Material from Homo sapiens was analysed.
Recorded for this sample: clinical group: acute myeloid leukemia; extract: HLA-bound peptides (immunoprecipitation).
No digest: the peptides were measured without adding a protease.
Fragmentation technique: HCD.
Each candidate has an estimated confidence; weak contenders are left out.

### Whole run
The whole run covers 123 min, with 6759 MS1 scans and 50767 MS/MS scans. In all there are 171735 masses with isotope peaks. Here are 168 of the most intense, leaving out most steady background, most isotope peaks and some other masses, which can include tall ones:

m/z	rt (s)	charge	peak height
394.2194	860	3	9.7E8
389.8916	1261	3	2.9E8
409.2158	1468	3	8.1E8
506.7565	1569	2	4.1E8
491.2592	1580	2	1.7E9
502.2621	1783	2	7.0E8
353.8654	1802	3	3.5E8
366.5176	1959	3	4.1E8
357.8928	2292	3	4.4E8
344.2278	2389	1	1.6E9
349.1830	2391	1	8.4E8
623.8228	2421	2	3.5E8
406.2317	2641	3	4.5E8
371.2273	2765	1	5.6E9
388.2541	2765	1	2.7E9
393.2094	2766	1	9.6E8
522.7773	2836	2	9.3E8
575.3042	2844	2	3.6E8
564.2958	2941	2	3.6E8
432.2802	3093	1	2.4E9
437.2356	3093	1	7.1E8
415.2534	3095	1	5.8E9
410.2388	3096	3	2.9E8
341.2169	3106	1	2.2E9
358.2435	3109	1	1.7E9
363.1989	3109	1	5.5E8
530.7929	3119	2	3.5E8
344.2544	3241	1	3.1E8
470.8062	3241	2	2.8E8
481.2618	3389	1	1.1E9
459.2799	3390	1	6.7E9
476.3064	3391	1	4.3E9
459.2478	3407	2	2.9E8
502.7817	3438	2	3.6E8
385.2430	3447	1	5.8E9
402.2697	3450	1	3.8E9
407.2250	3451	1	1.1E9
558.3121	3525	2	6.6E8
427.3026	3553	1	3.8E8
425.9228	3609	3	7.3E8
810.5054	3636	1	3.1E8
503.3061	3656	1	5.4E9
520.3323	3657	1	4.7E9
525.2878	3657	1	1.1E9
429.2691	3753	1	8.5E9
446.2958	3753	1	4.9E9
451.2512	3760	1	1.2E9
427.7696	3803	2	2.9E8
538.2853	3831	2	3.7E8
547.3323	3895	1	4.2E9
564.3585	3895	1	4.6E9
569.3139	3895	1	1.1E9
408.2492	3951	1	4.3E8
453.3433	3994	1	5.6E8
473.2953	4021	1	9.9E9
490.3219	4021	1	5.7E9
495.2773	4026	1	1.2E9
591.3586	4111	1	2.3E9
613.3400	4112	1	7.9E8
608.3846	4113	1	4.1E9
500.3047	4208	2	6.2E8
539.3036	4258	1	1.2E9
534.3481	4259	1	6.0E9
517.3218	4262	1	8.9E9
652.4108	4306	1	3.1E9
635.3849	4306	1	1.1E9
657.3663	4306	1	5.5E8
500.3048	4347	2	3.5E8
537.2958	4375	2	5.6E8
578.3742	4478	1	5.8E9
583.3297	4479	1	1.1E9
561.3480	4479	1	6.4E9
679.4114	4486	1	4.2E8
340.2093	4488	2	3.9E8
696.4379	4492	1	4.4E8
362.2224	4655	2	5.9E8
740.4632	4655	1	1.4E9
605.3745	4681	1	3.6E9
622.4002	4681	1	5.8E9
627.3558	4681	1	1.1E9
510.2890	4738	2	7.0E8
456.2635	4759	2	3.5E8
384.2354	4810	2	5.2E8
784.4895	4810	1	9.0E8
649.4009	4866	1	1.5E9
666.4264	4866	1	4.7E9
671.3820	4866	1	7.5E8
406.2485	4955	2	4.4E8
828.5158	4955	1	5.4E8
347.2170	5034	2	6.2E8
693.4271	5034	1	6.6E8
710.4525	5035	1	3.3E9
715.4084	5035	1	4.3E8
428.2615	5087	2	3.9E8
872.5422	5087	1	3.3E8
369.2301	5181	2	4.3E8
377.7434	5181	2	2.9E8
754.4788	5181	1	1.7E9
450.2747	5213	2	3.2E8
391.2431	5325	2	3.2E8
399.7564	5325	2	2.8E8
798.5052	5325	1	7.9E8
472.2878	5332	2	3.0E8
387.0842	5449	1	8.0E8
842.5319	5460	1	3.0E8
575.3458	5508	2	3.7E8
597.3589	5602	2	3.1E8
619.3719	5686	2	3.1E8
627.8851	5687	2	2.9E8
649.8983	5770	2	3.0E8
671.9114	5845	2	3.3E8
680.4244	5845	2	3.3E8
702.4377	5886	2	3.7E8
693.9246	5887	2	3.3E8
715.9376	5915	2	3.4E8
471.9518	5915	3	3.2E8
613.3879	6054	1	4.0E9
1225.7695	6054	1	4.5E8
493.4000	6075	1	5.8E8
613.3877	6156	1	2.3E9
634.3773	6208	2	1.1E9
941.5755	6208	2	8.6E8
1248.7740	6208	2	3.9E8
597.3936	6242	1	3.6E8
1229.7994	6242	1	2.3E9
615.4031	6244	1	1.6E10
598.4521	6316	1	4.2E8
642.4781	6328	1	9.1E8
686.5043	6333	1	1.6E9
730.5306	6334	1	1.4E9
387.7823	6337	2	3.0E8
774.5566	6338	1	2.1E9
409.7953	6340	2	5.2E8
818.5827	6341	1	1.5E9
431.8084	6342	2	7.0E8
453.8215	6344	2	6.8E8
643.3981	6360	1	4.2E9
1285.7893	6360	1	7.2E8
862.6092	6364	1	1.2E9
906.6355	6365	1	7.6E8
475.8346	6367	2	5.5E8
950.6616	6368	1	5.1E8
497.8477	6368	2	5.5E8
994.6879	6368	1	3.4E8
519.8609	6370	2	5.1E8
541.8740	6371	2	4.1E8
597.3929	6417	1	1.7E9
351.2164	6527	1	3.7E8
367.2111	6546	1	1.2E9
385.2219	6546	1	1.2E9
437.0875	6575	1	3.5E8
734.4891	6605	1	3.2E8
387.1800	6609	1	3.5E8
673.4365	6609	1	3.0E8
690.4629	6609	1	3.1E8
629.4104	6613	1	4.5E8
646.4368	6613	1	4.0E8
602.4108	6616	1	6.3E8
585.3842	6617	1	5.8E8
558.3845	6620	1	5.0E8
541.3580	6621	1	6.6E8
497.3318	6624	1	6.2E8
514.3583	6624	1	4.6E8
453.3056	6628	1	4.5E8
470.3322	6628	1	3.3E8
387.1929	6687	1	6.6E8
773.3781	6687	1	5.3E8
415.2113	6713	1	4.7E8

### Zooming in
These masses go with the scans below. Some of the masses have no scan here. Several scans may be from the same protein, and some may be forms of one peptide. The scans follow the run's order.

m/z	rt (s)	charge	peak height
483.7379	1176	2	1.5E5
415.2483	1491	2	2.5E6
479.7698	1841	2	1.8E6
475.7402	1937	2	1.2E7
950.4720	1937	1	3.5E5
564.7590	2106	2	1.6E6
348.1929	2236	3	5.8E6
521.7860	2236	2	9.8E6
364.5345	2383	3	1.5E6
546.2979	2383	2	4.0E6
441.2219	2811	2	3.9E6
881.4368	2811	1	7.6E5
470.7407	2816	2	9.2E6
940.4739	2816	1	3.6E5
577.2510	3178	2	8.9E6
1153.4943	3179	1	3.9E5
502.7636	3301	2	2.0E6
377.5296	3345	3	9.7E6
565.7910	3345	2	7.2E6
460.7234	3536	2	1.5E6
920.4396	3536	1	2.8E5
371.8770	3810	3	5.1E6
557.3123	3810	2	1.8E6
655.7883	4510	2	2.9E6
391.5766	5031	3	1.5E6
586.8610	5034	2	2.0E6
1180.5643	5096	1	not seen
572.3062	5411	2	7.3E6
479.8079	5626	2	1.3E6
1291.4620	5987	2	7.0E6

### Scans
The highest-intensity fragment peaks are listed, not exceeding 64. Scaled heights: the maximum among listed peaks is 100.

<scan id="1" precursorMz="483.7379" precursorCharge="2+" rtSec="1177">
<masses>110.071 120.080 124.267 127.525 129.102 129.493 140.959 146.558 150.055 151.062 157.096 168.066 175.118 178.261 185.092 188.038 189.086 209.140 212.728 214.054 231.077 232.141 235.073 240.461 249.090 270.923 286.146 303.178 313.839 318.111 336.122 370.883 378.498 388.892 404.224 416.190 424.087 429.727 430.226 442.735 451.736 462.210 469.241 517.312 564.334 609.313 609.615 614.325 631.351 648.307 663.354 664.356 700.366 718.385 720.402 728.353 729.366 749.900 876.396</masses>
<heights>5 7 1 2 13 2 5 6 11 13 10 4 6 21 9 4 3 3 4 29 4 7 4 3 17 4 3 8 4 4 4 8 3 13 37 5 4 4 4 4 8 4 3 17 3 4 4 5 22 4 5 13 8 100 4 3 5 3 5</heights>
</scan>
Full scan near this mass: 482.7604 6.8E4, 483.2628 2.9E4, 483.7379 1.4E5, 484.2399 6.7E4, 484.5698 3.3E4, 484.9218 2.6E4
Best hit: TM(+15.99)SNITAGR [confident]
Fragment annotation: [(718.385, "y7"), (404.224, "y4"), (631.351, "y6"), (517.312, "y5"), (249.090, "b2"), (185.092, "b2-CH4SO"), (303.178, "y3"), (700.366, "y7-H2O"), (451.736, "precursor-CH4SO++"), (232.141, "y2"), (175.118, "y1"), (614.325, "y6-NH3"), (336.122, "b3"), (318.111, "b3-H2O"), (231.077, "b2-H2O"), (235.073, "int. M(+15.99)S"), (728.353, "b8-CH4SO")]

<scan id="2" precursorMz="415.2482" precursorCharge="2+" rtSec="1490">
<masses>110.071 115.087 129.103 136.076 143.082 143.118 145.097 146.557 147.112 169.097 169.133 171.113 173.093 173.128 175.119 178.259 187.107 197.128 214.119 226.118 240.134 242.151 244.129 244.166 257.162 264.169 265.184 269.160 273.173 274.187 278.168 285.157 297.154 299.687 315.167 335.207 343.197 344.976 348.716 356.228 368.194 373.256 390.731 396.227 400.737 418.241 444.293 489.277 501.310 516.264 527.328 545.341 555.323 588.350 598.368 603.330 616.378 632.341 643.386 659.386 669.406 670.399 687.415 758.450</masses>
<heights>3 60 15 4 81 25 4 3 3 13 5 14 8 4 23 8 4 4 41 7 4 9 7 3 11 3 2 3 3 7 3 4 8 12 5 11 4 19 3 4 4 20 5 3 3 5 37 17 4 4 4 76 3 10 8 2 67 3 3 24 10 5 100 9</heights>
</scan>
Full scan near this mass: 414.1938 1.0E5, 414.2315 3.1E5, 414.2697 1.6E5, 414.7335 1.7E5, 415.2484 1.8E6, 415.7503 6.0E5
Best hit: AAAATAVVR [confident]
Fragment annotation: [(687.415, "y7"), (143.082, "b2"), (545.341, "y5"), (616.378, "y6"), (115.087, "a2"), (214.119, "b3"), (444.293, "y4"), (143.118, "int. AV-CO"), (175.119, "y1"), (373.256, "y3"), (171.113, "int. AV"), (299.687, "y6-H2O++"), (257.162, "y2-NH3"), (335.207, "y7-H2O++"), (669.406, "y7-H2O"), (758.450, "y8"), (173.093, "int. AT"), (598.368, "y6-H2O"), (226.118, "int. AAT-H2O"), (274.187, "y2"), (244.129, "int. AAT"), (315.167, "int. AAAT"), (145.097, "int. AT-CO"), (285.157, "b4"), (343.197, "int. ATAV"), (527.328, "y5-H2O"), (368.194, "b5-H2O"), (356.228, "y3-NH3"), (264.169, "y5-H2O++"), (273.173, "y5++")]

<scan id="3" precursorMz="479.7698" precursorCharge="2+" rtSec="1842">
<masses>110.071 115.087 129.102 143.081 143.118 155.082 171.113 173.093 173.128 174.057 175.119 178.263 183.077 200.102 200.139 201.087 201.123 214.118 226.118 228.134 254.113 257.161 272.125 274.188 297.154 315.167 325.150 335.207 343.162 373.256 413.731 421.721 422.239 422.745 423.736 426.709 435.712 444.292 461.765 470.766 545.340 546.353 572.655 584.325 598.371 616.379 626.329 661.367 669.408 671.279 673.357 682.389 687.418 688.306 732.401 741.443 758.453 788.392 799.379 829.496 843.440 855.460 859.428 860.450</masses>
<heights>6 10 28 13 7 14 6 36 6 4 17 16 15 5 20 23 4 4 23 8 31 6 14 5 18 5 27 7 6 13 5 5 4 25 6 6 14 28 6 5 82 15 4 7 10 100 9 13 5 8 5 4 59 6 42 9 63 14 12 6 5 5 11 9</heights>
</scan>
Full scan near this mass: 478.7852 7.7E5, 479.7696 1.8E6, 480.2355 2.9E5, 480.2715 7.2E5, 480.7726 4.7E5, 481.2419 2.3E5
Compared with scan 2, the neutral mass is about 129.04 Da heavier. Recurring here: that scan's y1, y2, y3, y4, y5, y6, y7 and y8. Shifted by that mass: that scan's b2 to 272.125 (b3 here), b3 to 343.162 (b4 here).
Best hit: EAAAATAVVR [confident]
Fragment annotation: [(616.379, "y6"), (545.340, "y5"), (758.453, "y8"), (687.418, "y7"), (173.093, "a2"), (254.113, "b3-H2O"), (444.292, "y4"), (325.150, "b4-H2O"), (201.087, "b2"), (175.119, "y1"), (183.077, "b2-H2O"), (272.125, "b3"), (143.081, "int. AA"), (373.256, "y3"), (598.371, "y6-H2O"), (115.087, "int. AA-CO"), (335.207, "y7-H2O++"), (143.118, "int. AV-CO"), (343.162, "b4"), (829.496, "y9"), (257.161, "y2-NH3"), (171.113, "int. AV"), (470.766, "precursor-H2O++"), (669.408, "y7-H2O"), (315.167, "a4"), (274.188, "y2"), (214.118, "int. AAA")]

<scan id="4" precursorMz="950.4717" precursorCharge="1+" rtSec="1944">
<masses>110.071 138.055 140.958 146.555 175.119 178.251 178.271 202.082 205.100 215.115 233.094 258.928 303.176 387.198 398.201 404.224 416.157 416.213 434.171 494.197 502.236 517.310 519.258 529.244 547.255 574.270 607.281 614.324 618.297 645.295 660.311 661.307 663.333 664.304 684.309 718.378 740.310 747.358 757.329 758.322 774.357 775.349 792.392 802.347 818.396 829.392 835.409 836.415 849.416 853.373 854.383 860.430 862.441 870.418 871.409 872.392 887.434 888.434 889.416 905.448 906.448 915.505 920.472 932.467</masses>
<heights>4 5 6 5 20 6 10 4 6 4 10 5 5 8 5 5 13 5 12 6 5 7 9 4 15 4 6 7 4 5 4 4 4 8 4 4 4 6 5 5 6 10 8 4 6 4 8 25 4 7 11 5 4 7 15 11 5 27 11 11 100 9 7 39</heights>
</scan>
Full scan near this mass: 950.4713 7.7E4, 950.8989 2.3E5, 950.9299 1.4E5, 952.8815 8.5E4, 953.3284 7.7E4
Compared with scan 1, this peptide measures about 16.00 Da lighter. The peaks in common include that scan's y1, y3, y4, y5 and y7. Shifted by that mass: scan 1's b2 to 233.094.
Best hit: TMSNITAGR [confident]
Fragment annotation: [(932.467, "precursor-H2O"), (175.119, "y1"), (547.255, "b5"), (416.157, "b4-H2O"), (434.171, "b4"), (233.094, "b2"), (519.258, "a5"), (387.198, "y4-NH3"), (614.324, "y6-NH3"), (517.310, "y5"), (205.100, "a2"), (404.224, "y4"), (416.213, "int. SNIT"), (303.176, "y3"), (718.378, "y7"), (849.416, "y8"), (529.244, "b5-H2O")]

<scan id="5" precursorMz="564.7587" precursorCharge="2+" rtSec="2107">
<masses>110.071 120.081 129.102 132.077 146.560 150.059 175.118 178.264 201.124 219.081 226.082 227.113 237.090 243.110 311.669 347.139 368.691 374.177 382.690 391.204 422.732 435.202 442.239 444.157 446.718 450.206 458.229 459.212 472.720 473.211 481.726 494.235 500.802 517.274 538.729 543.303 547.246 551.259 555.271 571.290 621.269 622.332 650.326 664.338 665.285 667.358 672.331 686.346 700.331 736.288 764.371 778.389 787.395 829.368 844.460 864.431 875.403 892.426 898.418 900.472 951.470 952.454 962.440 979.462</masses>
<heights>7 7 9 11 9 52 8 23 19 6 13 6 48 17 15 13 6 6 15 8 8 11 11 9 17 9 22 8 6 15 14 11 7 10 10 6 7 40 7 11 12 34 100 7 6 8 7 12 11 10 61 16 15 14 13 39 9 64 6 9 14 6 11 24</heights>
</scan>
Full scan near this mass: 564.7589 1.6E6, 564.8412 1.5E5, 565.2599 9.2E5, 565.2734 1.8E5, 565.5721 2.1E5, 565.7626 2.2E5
Best hit: SRYSGVNQSM [confident]
Fragment annotation: [(650.326, "b6"), (892.426, "b8"), (764.371, "b7"), (150.059, "y1"), (237.090, "y2"), (551.259, "b5"), (864.431, "a8"), (622.332, "a6"), (979.462, "b9"), (243.110, "int. NQ"), (446.718, "b8++"), (382.690, "b7++"), (951.470, "a9"), (481.726, "b9-NH3++"), (347.139, "y3-H2O"), (962.440, "b9-NH3"), (494.235, "b4"), (875.403, "b8-NH3"), (219.081, "y2-H2O"), (374.177, "b7-NH3++"), (227.113, "b2-NH3")]

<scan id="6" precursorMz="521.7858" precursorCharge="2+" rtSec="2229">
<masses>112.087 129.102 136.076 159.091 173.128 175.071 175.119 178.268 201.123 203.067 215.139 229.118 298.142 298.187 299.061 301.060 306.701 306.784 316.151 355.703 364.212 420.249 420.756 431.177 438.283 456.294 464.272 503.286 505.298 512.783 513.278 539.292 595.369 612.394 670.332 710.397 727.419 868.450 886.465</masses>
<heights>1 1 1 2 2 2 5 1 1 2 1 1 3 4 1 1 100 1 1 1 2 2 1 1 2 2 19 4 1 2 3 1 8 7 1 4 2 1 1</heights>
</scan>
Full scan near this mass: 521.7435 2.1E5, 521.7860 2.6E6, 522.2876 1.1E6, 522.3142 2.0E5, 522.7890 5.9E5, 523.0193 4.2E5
Best hit: DSIDPALRR [probable]; or DSLDPALRR [unlikely]
Fragment annotation (top candidate): [(306.701, "y5++"), (464.272, "y8++"), (595.369, "y5-NH3"), (612.394, "y5"), (175.119, "y1"), (710.397, "y6-NH3"), (298.187, "y5-NH3++"), (513.278, "precursor-NH3++"), (298.142, "b3-H2O"), (203.067, "b2"), (512.783, "precursor-H2O++"), (727.419, "y6"), (175.071, "a2"), (438.283, "int. PALR"), (173.128, "int. SI-CO"), (364.212, "y6++"), (868.450, "b8"), (420.756, "y7++"), (431.177, "b4"), (355.703, "y6-NH3++"), (112.087, "Imm-R-NH3"), (229.118, "int. ID"), (316.151, "b3"), (201.123, "int. SI")]

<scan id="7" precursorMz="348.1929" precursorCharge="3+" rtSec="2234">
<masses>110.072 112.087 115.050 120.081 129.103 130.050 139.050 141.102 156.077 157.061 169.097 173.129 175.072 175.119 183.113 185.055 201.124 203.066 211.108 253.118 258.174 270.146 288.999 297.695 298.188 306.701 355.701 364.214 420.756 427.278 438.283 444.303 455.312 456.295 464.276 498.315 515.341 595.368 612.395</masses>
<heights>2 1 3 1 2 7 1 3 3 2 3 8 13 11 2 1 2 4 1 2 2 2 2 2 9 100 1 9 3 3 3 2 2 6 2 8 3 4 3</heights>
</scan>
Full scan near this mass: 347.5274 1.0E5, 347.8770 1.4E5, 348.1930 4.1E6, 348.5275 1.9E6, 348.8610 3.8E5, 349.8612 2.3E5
Same neutral mass as scan 6, in a different charge state and at about the same time. Shared peaks include that scan's b2, y1, y5, y5++, y6++, y7++ and y8++.
Best hit: DSIDPALRR [probable]; or DSLDPALRR [unlikely]
Fragment annotation (top candidate): [(306.701, "y5++"), (175.072, "a2"), (175.119, "y1"), (298.188, "y5-NH3++"), (364.214, "y6++"), (498.315, "y4-NH3"), (173.129, "int. SI-CO"), (595.368, "y5-NH3"), (203.066, "b2"), (438.283, "int. PALR"), (515.341, "y4"), (427.278, "y3-NH3"), (612.395, "y5"), (420.756, "y7++"), (141.102, "int. PA-CO"), (169.097, "int. PA"), (183.113, "int. SI-H2O"), (201.124, "int. SI"), (444.303, "y3"), (258.174, "y4++"), (464.276, "y8++"), (355.701, "y6-NH3++"), (185.055, "b2-H2O"), (112.087, "Imm-R-NH3")]

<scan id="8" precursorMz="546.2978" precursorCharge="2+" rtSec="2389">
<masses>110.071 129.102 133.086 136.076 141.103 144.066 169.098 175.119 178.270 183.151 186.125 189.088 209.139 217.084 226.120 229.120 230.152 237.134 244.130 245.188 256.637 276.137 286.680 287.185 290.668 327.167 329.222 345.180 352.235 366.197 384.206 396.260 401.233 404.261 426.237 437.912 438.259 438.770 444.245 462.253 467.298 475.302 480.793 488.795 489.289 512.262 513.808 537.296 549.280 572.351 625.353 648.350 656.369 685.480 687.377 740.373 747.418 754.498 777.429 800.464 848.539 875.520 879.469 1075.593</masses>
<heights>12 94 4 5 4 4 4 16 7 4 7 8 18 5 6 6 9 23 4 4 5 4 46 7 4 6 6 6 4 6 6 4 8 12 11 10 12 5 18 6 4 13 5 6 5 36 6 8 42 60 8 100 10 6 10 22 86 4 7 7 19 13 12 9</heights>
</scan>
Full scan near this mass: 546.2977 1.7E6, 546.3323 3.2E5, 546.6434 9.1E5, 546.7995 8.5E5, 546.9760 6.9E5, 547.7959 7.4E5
Best hit: DTKVVSMVGR [confident]
Fragment annotation: [(648.350, "y6"), (747.418, "y7"), (549.280, "y5"), (444.245, "b4"), (175.119, "y1"), (875.520, "y8"), (438.259, "y8++"), (426.237, "b4-H2O"), (189.088, "a2"), (537.296, "precursor-H2O++"), (462.253, "y4"), (345.180, "b3"), (327.167, "b3-H2O"), (217.084, "b2")]

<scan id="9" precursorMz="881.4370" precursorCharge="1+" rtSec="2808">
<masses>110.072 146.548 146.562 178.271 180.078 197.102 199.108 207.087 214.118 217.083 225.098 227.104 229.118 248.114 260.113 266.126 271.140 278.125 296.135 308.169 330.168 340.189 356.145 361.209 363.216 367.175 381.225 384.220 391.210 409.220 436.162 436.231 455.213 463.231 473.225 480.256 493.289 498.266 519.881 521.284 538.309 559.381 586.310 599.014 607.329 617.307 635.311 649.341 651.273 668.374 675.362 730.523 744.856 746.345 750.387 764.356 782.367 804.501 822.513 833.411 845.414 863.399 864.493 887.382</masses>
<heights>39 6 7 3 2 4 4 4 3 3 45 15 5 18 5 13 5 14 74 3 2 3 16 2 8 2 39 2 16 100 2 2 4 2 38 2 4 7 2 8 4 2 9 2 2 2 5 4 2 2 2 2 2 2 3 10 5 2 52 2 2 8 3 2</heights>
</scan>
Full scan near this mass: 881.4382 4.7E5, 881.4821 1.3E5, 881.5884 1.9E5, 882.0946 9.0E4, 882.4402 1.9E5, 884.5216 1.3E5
Best hit: HSALPEEV [confident]
Fragment annotation: [(409.220, "b4"), (296.135, "b3"), (225.098, "b2"), (110.072, "Imm-H"), (381.225, "a4"), (473.225, "y4"), (356.145, "int. PEE"), (391.210, "b4-H2O"), (227.104, "int. PE"), (764.356, "b7"), (586.310, "y5"), (635.311, "b6"), (229.118, "y2-H2O"), (197.102, "a2"), (455.213, "y4-H2O"), (199.108, "int. PE-CO"), (340.189, "int. LPE"), (746.345, "b7-H2O"), (617.307, "b6-H2O")]

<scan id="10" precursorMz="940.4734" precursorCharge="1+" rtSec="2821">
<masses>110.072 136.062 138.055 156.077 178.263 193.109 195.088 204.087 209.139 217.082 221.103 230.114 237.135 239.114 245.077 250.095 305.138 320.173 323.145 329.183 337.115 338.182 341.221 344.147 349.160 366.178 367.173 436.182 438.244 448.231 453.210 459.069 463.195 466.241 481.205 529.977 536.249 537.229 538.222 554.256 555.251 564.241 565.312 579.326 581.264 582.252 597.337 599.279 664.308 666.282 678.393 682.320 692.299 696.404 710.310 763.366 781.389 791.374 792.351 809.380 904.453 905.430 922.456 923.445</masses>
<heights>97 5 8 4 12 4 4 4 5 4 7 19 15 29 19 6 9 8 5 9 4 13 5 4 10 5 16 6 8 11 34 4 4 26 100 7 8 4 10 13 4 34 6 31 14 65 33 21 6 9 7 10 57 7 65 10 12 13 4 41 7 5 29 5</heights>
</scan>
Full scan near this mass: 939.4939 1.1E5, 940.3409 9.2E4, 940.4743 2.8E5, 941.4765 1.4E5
Best hit: DEVHTQVL [confident]
Fragment annotation: [(481.205, "b4"), (110.072, "Imm-H"), (582.252, "b5"), (710.310, "b6"), (692.299, "b6-H2O"), (809.380, "b7"), (453.210, "a4"), (564.241, "b5-H2O"), (597.337, "y5"), (579.326, "y5-H2O"), (239.114, "int. HT"), (922.456, "precursor-H2O"), (466.241, "int. VHTQ"), (245.077, "b2"), (230.114, "int. TQ"), (367.173, "int. HTQ"), (237.135, "int. VH"), (554.256, "a5"), (791.374, "b7-H2O"), (338.182, "int. VHT"), (781.389, "a7"), (349.160, "int. HTQ-H2O"), (682.320, "a6"), (329.183, "int. TQV"), (320.173, "int. VHT-H2O"), (678.393, "y6-H2O"), (221.103, "int. HT-H2O"), (696.404, "y6"), (209.139, "int. VH-CO"), (923.445, "precursor-NH3"), (366.178, "int. EVH"), (341.221, "y3-H2O"), (217.082, "a2"), (344.147, "b3"), (463.195, "b4-H2O"), (792.351, "b7-NH3")]

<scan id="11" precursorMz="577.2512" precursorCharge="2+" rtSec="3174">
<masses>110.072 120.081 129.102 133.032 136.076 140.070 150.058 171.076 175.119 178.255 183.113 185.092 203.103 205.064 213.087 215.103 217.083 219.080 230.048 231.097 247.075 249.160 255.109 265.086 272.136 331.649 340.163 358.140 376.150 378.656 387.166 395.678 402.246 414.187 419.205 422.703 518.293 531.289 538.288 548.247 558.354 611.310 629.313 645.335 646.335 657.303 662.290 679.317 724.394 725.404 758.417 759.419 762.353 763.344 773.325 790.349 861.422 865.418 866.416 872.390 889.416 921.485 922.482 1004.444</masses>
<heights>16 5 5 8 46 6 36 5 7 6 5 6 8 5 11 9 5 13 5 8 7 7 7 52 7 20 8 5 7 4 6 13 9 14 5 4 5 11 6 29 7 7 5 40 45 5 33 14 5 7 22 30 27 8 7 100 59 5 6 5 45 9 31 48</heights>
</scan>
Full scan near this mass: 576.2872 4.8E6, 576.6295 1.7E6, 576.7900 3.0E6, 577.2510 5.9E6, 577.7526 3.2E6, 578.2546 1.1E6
Best hit: DRFENQVDM [confident]
Fragment annotation: [(790.349, "b6"), (861.422, "a7"), (265.086, "y2"), (1004.444, "b8"), (889.416, "b7"), (150.058, "y1"), (662.290, "b5"), (548.247, "b4"), (762.353, "a6"), (331.649, "b5++"), (395.678, "b6++"), (215.103, "int. VD"), (247.075, "y2-H2O"), (773.325, "b6-NH3"), (255.109, "b2-NH3"), (272.136, "b2"), (387.166, "b6-NH3++"), (120.081, "Imm-F"), (419.205, "b3"), (872.390, "b7-NH3")]

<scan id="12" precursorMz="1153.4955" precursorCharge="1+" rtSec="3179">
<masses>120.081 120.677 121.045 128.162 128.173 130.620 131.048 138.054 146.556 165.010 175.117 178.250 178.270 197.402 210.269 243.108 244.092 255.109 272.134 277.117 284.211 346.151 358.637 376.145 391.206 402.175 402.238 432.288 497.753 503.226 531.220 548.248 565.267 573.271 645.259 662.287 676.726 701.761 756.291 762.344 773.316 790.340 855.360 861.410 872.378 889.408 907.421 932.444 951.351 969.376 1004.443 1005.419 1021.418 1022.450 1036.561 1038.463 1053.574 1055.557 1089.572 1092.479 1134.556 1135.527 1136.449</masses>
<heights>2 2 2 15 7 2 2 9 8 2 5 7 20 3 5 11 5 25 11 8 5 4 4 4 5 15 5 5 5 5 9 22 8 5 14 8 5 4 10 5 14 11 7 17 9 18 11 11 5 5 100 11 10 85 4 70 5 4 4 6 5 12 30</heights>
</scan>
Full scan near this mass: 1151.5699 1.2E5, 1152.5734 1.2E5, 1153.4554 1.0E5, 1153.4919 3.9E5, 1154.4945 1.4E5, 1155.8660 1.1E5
The same neutral mass as scan 11, at another charge and at about the same time. Recurring here: scan 11's b2, b4, b5, b6, b7 and b8.
Best hit: DRFENQVDM [confident]
Fragment annotation: [(1004.443, "b8"), (1038.463, "y8"), (1136.449, "precursor-NH3"), (548.248, "b4"), (889.408, "b7"), (645.259, "b5-NH3"), (773.316, "b6-NH3"), (790.340, "b6"), (272.134, "b2"), (243.108, "int. NQ"), (872.378, "b7-NH3"), (531.220, "b4-NH3"), (277.117, "int. FE"), (662.287, "b5"), (244.092, "int. EN"), (391.206, "a3"), (120.081, "Imm-F")]

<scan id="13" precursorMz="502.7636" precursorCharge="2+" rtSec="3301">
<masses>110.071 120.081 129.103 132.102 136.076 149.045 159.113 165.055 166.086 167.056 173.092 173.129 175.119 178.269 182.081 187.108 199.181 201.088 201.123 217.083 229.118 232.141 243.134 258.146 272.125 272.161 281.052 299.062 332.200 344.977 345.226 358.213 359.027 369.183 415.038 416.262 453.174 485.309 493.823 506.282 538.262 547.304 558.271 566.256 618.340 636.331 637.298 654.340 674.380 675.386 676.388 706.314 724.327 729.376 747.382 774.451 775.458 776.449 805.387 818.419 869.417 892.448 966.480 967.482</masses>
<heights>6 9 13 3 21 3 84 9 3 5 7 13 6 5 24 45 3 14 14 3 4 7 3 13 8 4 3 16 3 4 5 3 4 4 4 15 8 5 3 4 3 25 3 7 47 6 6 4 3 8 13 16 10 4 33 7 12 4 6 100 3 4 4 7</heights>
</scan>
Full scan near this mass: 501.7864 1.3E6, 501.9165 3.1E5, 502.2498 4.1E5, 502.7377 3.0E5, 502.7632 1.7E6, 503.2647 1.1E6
Best hit: SVAEAMALGR [confident]
Fragment annotation: [(818.419, "y8"), (159.113, "a2"), (618.340, "y6"), (187.108, "b2"), (747.382, "y7"), (547.304, "y5"), (416.262, "y4"), (201.088, "int. AE"), (258.146, "b3"), (272.125, "int. AEA"), (232.141, "y2"), (173.092, "int. AE-CO"), (175.119, "y1"), (345.226, "y3"), (729.376, "y7-H2O")]

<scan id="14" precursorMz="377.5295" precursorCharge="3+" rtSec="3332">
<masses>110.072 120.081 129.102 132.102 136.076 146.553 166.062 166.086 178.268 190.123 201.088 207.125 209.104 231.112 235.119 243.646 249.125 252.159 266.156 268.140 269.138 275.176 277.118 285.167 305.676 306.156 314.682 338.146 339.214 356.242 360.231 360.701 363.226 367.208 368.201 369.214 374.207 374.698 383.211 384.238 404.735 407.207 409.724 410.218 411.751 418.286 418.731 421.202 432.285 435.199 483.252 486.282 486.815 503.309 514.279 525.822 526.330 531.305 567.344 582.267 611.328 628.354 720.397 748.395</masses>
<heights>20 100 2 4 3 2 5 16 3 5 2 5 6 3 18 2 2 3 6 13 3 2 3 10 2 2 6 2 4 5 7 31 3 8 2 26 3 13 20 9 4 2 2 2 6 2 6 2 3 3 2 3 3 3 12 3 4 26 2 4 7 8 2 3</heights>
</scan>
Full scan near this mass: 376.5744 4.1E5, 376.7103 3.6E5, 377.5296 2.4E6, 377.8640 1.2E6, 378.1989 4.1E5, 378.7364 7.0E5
Best hit: QRVFPHAEF [confident]
Fragment annotation: [(120.081, "Imm-F"), (531.305, "b4"), (383.211, "b6++"), (110.072, "Imm-H"), (235.119, "int. PH"), (166.086, "y1"), (374.698, "b6-NH3++"), (268.140, "b2-NH3"), (514.279, "b4-NH3"), (285.167, "b2"), (384.238, "b3"), (367.208, "b3-NH3"), (628.354, "b5"), (611.328, "b5-NH3"), (314.682, "b5++"), (418.731, "b7++"), (266.156, "b4++"), (209.104, "int. HA"), (207.125, "int. PH-CO"), (356.242, "a3"), (582.267, "y5-H2O"), (748.395, "b6-NH3"), (503.309, "a4"), (374.207, "b6-H2O++"), (435.199, "int. PHAE"), (277.118, "y2-H2O"), (306.156, "int. PHA"), (410.218, "b7-NH3++"), (305.676, "b5-H2O++"), (409.724, "b7-H2O++"), (201.088, "int. AE"), (338.146, "int. HAE"), (483.252, "b8++")]

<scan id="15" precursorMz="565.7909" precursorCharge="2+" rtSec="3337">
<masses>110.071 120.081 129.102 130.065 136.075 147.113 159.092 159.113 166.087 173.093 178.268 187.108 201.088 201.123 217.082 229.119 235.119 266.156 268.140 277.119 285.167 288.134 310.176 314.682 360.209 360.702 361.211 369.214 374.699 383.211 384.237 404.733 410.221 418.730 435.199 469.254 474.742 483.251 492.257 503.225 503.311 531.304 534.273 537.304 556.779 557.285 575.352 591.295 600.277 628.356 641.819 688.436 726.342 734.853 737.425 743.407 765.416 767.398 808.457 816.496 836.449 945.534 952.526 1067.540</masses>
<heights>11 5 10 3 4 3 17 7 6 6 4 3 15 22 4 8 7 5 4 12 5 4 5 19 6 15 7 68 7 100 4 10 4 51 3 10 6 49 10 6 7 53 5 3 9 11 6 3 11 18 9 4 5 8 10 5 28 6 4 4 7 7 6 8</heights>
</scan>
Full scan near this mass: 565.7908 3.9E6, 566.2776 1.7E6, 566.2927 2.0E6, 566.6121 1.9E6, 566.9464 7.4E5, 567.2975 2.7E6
Same neutral mass as scan 14, in a different charge state and at about the same time. The peaks in common include that scan's b4, b4++, b5, b5++, b6++, b7++, b8++ and y1.
Best hit: QRVFPHAEF [confident]
Fragment annotation: [(383.211, "b6++"), (531.304, "b4"), (418.730, "b7++"), (483.251, "b8++"), (765.416, "b6"), (314.682, "b5++"), (628.356, "b5"), (201.088, "int. AE"), (277.119, "y2-H2O"), (110.071, "Imm-H"), (600.277, "y5"), (737.425, "a6"), (235.119, "int. PH"), (836.449, "b7"), (374.699, "b6-NH3++"), (503.311, "a4"), (173.093, "int. AE-CO"), (503.225, "y4"), (166.087, "y1"), (474.742, "b8-NH3++"), (266.156, "b4++"), (285.167, "b2"), (120.081, "Imm-F"), (410.221, "b7-NH3++"), (384.237, "b3"), (808.457, "a7"), (268.140, "b2-NH3"), (435.199, "int. PHAE")]

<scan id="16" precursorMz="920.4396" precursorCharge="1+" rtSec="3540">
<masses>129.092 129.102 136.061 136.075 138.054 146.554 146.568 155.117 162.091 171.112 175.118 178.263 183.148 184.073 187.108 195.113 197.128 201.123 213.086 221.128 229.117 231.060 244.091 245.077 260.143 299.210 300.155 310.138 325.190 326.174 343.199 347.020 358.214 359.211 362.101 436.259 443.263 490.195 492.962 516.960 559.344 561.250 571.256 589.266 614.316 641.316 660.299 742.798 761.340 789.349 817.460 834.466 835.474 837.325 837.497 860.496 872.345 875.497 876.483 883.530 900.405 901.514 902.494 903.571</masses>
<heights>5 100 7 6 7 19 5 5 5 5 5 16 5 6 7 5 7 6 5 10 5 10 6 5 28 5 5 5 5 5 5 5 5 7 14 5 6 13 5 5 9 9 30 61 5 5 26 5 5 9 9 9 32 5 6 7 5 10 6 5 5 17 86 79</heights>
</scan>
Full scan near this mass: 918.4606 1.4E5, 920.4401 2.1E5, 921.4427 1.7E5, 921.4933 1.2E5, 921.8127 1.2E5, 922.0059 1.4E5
Best hit: DDMKVAEL [confident]
Fragment annotation: [(589.266, "b5"), (571.256, "b5-H2O"), (660.299, "b6"), (362.101, "b3"), (490.195, "b4"), (231.060, "b2"), (789.349, "b7"), (559.344, "y5"), (359.211, "int. MKV"), (300.155, "int. VAE")]

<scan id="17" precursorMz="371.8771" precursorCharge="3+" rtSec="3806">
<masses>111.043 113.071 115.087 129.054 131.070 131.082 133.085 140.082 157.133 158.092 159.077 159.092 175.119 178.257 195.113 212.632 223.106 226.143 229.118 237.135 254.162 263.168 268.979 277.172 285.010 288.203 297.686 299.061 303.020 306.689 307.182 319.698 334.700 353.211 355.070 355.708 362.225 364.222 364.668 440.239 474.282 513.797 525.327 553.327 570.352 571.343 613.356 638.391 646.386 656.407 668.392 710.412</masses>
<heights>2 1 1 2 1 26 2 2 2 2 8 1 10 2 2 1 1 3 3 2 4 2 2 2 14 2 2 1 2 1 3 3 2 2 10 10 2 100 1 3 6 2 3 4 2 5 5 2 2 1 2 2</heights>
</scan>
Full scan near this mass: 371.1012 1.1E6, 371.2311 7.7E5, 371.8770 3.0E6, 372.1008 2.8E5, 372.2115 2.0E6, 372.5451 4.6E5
Best hit: SAIDPRWLR [confident]
Fragment annotation: [(364.222, "y5++"), (131.082, "a2"), (355.708, "y5-NH3++"), (175.119, "y1"), (159.077, "b2"), (474.282, "y3"), (613.356, "y4-NH3"), (553.327, "int. PRWL"), (254.162, "int. PR"), (229.118, "int. ID"), (307.182, "y4-NH3++"), (440.239, "int. PRW"), (513.797, "y8++"), (710.412, "y5-NH3"), (158.092, "y1-NH3"), (288.203, "y2"), (159.092, "Imm-W")]

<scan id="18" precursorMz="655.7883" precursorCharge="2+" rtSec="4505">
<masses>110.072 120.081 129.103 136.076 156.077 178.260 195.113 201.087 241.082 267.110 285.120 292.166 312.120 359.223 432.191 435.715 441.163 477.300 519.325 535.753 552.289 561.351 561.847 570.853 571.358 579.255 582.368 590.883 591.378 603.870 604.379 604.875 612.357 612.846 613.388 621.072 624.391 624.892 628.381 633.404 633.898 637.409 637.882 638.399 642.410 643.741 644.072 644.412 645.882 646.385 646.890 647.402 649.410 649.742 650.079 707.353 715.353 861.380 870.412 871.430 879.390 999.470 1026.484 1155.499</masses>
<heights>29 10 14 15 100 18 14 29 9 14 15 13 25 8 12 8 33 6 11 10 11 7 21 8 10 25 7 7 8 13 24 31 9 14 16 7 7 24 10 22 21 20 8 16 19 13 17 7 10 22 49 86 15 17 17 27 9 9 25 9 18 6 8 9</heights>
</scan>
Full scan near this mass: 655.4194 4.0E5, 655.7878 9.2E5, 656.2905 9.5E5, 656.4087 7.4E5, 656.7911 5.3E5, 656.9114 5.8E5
Best hit: (-17.03)-QEAEYKFFEH [confident]
Fragment annotation: [(156.077, "y1"), (441.163, "b4"), (110.072, "Imm-H"), (707.353, "y5"), (870.412, "y6"), (579.255, "y4"), (312.120, "b3"), (879.390, "b7"), (285.120, "y2"), (136.076, "Imm-Y"), (267.110, "y2-H2O"), (432.191, "y3"), (535.753, "y8++"), (120.081, "Imm-F"), (241.082, "b2"), (861.380, "b7-H2O"), (1155.499, "b9"), (435.715, "y6++"), (999.470, "y7")]

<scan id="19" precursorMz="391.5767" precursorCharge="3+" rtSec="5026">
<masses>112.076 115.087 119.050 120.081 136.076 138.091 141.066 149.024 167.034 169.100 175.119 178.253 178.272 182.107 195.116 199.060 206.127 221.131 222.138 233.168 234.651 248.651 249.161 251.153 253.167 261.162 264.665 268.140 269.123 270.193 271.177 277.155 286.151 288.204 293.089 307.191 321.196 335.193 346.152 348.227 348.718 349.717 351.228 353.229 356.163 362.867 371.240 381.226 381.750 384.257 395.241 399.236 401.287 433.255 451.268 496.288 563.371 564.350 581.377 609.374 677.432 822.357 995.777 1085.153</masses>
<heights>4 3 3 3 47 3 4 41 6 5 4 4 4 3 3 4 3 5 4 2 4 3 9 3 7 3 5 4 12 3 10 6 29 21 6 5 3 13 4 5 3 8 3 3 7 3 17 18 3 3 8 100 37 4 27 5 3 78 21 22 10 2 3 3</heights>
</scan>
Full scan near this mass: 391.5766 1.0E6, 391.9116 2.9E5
Best hit: ERLPLYLRL [confident]
Fragment annotation: [(399.236, "b3"), (564.350, "y4"), (136.076, "Imm-Y"), (401.287, "y3"), (286.151, "b2"), (609.374, "b5"), (288.204, "y2"), (581.377, "a5"), (381.226, "b3-H2O"), (371.240, "a3"), (269.123, "b2-NH3"), (271.177, "y2-NH3"), (677.432, "y5"), (249.161, "int. LY-CO"), (277.155, "int. LY"), (496.288, "b4"), (268.140, "b2-H2O"), (433.255, "int. YLR"), (384.257, "y3-NH3"), (270.193, "y2-H2O"), (248.651, "b4++")]

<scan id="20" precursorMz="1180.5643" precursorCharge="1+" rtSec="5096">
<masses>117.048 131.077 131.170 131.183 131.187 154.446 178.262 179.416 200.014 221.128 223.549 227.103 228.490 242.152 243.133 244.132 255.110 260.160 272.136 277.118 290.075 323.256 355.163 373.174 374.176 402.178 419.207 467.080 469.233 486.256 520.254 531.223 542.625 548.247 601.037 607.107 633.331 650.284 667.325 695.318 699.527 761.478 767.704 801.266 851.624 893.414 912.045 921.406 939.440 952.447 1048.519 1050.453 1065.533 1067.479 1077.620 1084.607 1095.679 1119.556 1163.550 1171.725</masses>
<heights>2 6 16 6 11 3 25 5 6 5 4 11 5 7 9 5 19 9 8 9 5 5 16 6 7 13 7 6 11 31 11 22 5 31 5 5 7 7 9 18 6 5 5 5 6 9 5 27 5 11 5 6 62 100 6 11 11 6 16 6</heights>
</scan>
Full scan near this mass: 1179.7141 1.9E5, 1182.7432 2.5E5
Best hit: DRFEFPEQL [confident]
Fragment annotation: [(1065.533, "y8"), (486.256, "y4"), (548.247, "b4"), (921.406, "b7"), (531.223, "b4-NH3"), (695.318, "b5"), (1163.550, "precursor-NH3"), (355.163, "int. PEQ"), (520.254, "a4"), (469.233, "y4-NH3"), (260.160, "y2"), (667.325, "a5"), (893.414, "a7"), (272.136, "b2"), (633.331, "y5"), (419.207, "b3"), (242.152, "y2-H2O"), (1048.519, "y8-NH3")]

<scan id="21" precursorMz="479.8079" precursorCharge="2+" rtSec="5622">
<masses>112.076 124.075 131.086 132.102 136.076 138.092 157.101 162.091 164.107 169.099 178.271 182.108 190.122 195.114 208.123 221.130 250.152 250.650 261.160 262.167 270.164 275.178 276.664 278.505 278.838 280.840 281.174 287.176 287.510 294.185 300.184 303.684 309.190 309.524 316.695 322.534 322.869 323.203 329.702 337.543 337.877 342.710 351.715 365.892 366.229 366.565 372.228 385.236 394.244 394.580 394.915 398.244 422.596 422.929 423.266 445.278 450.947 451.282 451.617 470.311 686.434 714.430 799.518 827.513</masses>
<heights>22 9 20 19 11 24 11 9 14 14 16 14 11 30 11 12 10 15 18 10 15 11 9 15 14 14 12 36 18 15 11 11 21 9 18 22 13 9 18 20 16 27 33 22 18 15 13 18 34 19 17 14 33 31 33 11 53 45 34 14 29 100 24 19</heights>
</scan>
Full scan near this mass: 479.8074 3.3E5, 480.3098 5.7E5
Best hit: no peptide assigned

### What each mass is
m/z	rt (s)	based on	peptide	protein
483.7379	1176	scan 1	TM(+15.99)SNITAGR	KPNA2
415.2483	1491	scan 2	AAAATAVVR	SERPINB8
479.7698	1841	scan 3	EAAAATAVVR	SERPINB8
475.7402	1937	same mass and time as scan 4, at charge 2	TMSNITAGR	KPNA2
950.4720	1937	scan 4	TMSNITAGR	KPNA2
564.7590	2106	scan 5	SRYSGVNQSM	ATAD2
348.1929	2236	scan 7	DSIDPALRR	ATAD2 (or a close relative)
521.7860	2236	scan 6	DSIDPALRR	ATAD2 (or a close relative)
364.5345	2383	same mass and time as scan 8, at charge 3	DTKVVSMVGR	POLD1
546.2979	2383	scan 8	DTKVVSMVGR	POLD1
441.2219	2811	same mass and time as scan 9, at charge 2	HSALPEEV	ATAD2
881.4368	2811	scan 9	HSALPEEV	ATAD2
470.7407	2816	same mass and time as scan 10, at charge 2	DEVHTQVL	SERPINB8
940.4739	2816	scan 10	DEVHTQVL	SERPINB8
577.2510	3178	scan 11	DRFENQVDM	TRPC4AP
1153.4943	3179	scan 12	DRFENQVDM	TRPC4AP
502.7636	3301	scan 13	SVAEAMALGR	POLD1
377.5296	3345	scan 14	QRVFPHAEF	ATAD2
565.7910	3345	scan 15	QRVFPHAEF	ATAD2
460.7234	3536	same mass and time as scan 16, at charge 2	DDMKVAEL	MRTFA
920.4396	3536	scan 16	DDMKVAEL	MRTFA
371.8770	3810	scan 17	SAIDPRWLR	POLD1
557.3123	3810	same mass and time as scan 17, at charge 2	SAIDPRWLR	POLD1
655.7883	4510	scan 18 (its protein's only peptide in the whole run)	(-17.03)-QEAEYKFFEH	MRC2 (rests on one peptide)
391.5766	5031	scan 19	ERLPLYLRL	TRPC4AP
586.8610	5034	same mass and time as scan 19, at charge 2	ERLPLYLRL	TRPC4AP
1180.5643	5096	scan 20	DRFEFPEQL	USP7
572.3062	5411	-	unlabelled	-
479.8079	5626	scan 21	unlabelled	-
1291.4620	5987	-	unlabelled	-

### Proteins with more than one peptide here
- Scans 2, 3 and 10: 3 peptides of Serpin B8 (SERPINB8, P50452). These scans cover residues 209-216 and 327-336 of its 374 residues.
- Scans 5, 6, 7, 9, 14 and 15: 4 peptides of ATPase family AAA domain-containing protein 2 (ATAD2, Q6PL18). These scans cover residues 162-171, 578-586, 721-729 and 900-907 of its 1390 residues. 1 of the peptides could also come from a close relative.
- Scans 8, 13 and 17: 3 peptides of DNA polymerase delta catalytic subunit (POLD1, P28340). These scans cover residues 73-81, 445-454 and 767-776 of its 1107 residues.
- Scans 11, 12 and 19: 2 peptides of Short transient receptor potential channel 4-associated protein (TRPC4AP, Q8TEL6). These scans cover residues 636-644 and 703-711 of its 797 residues.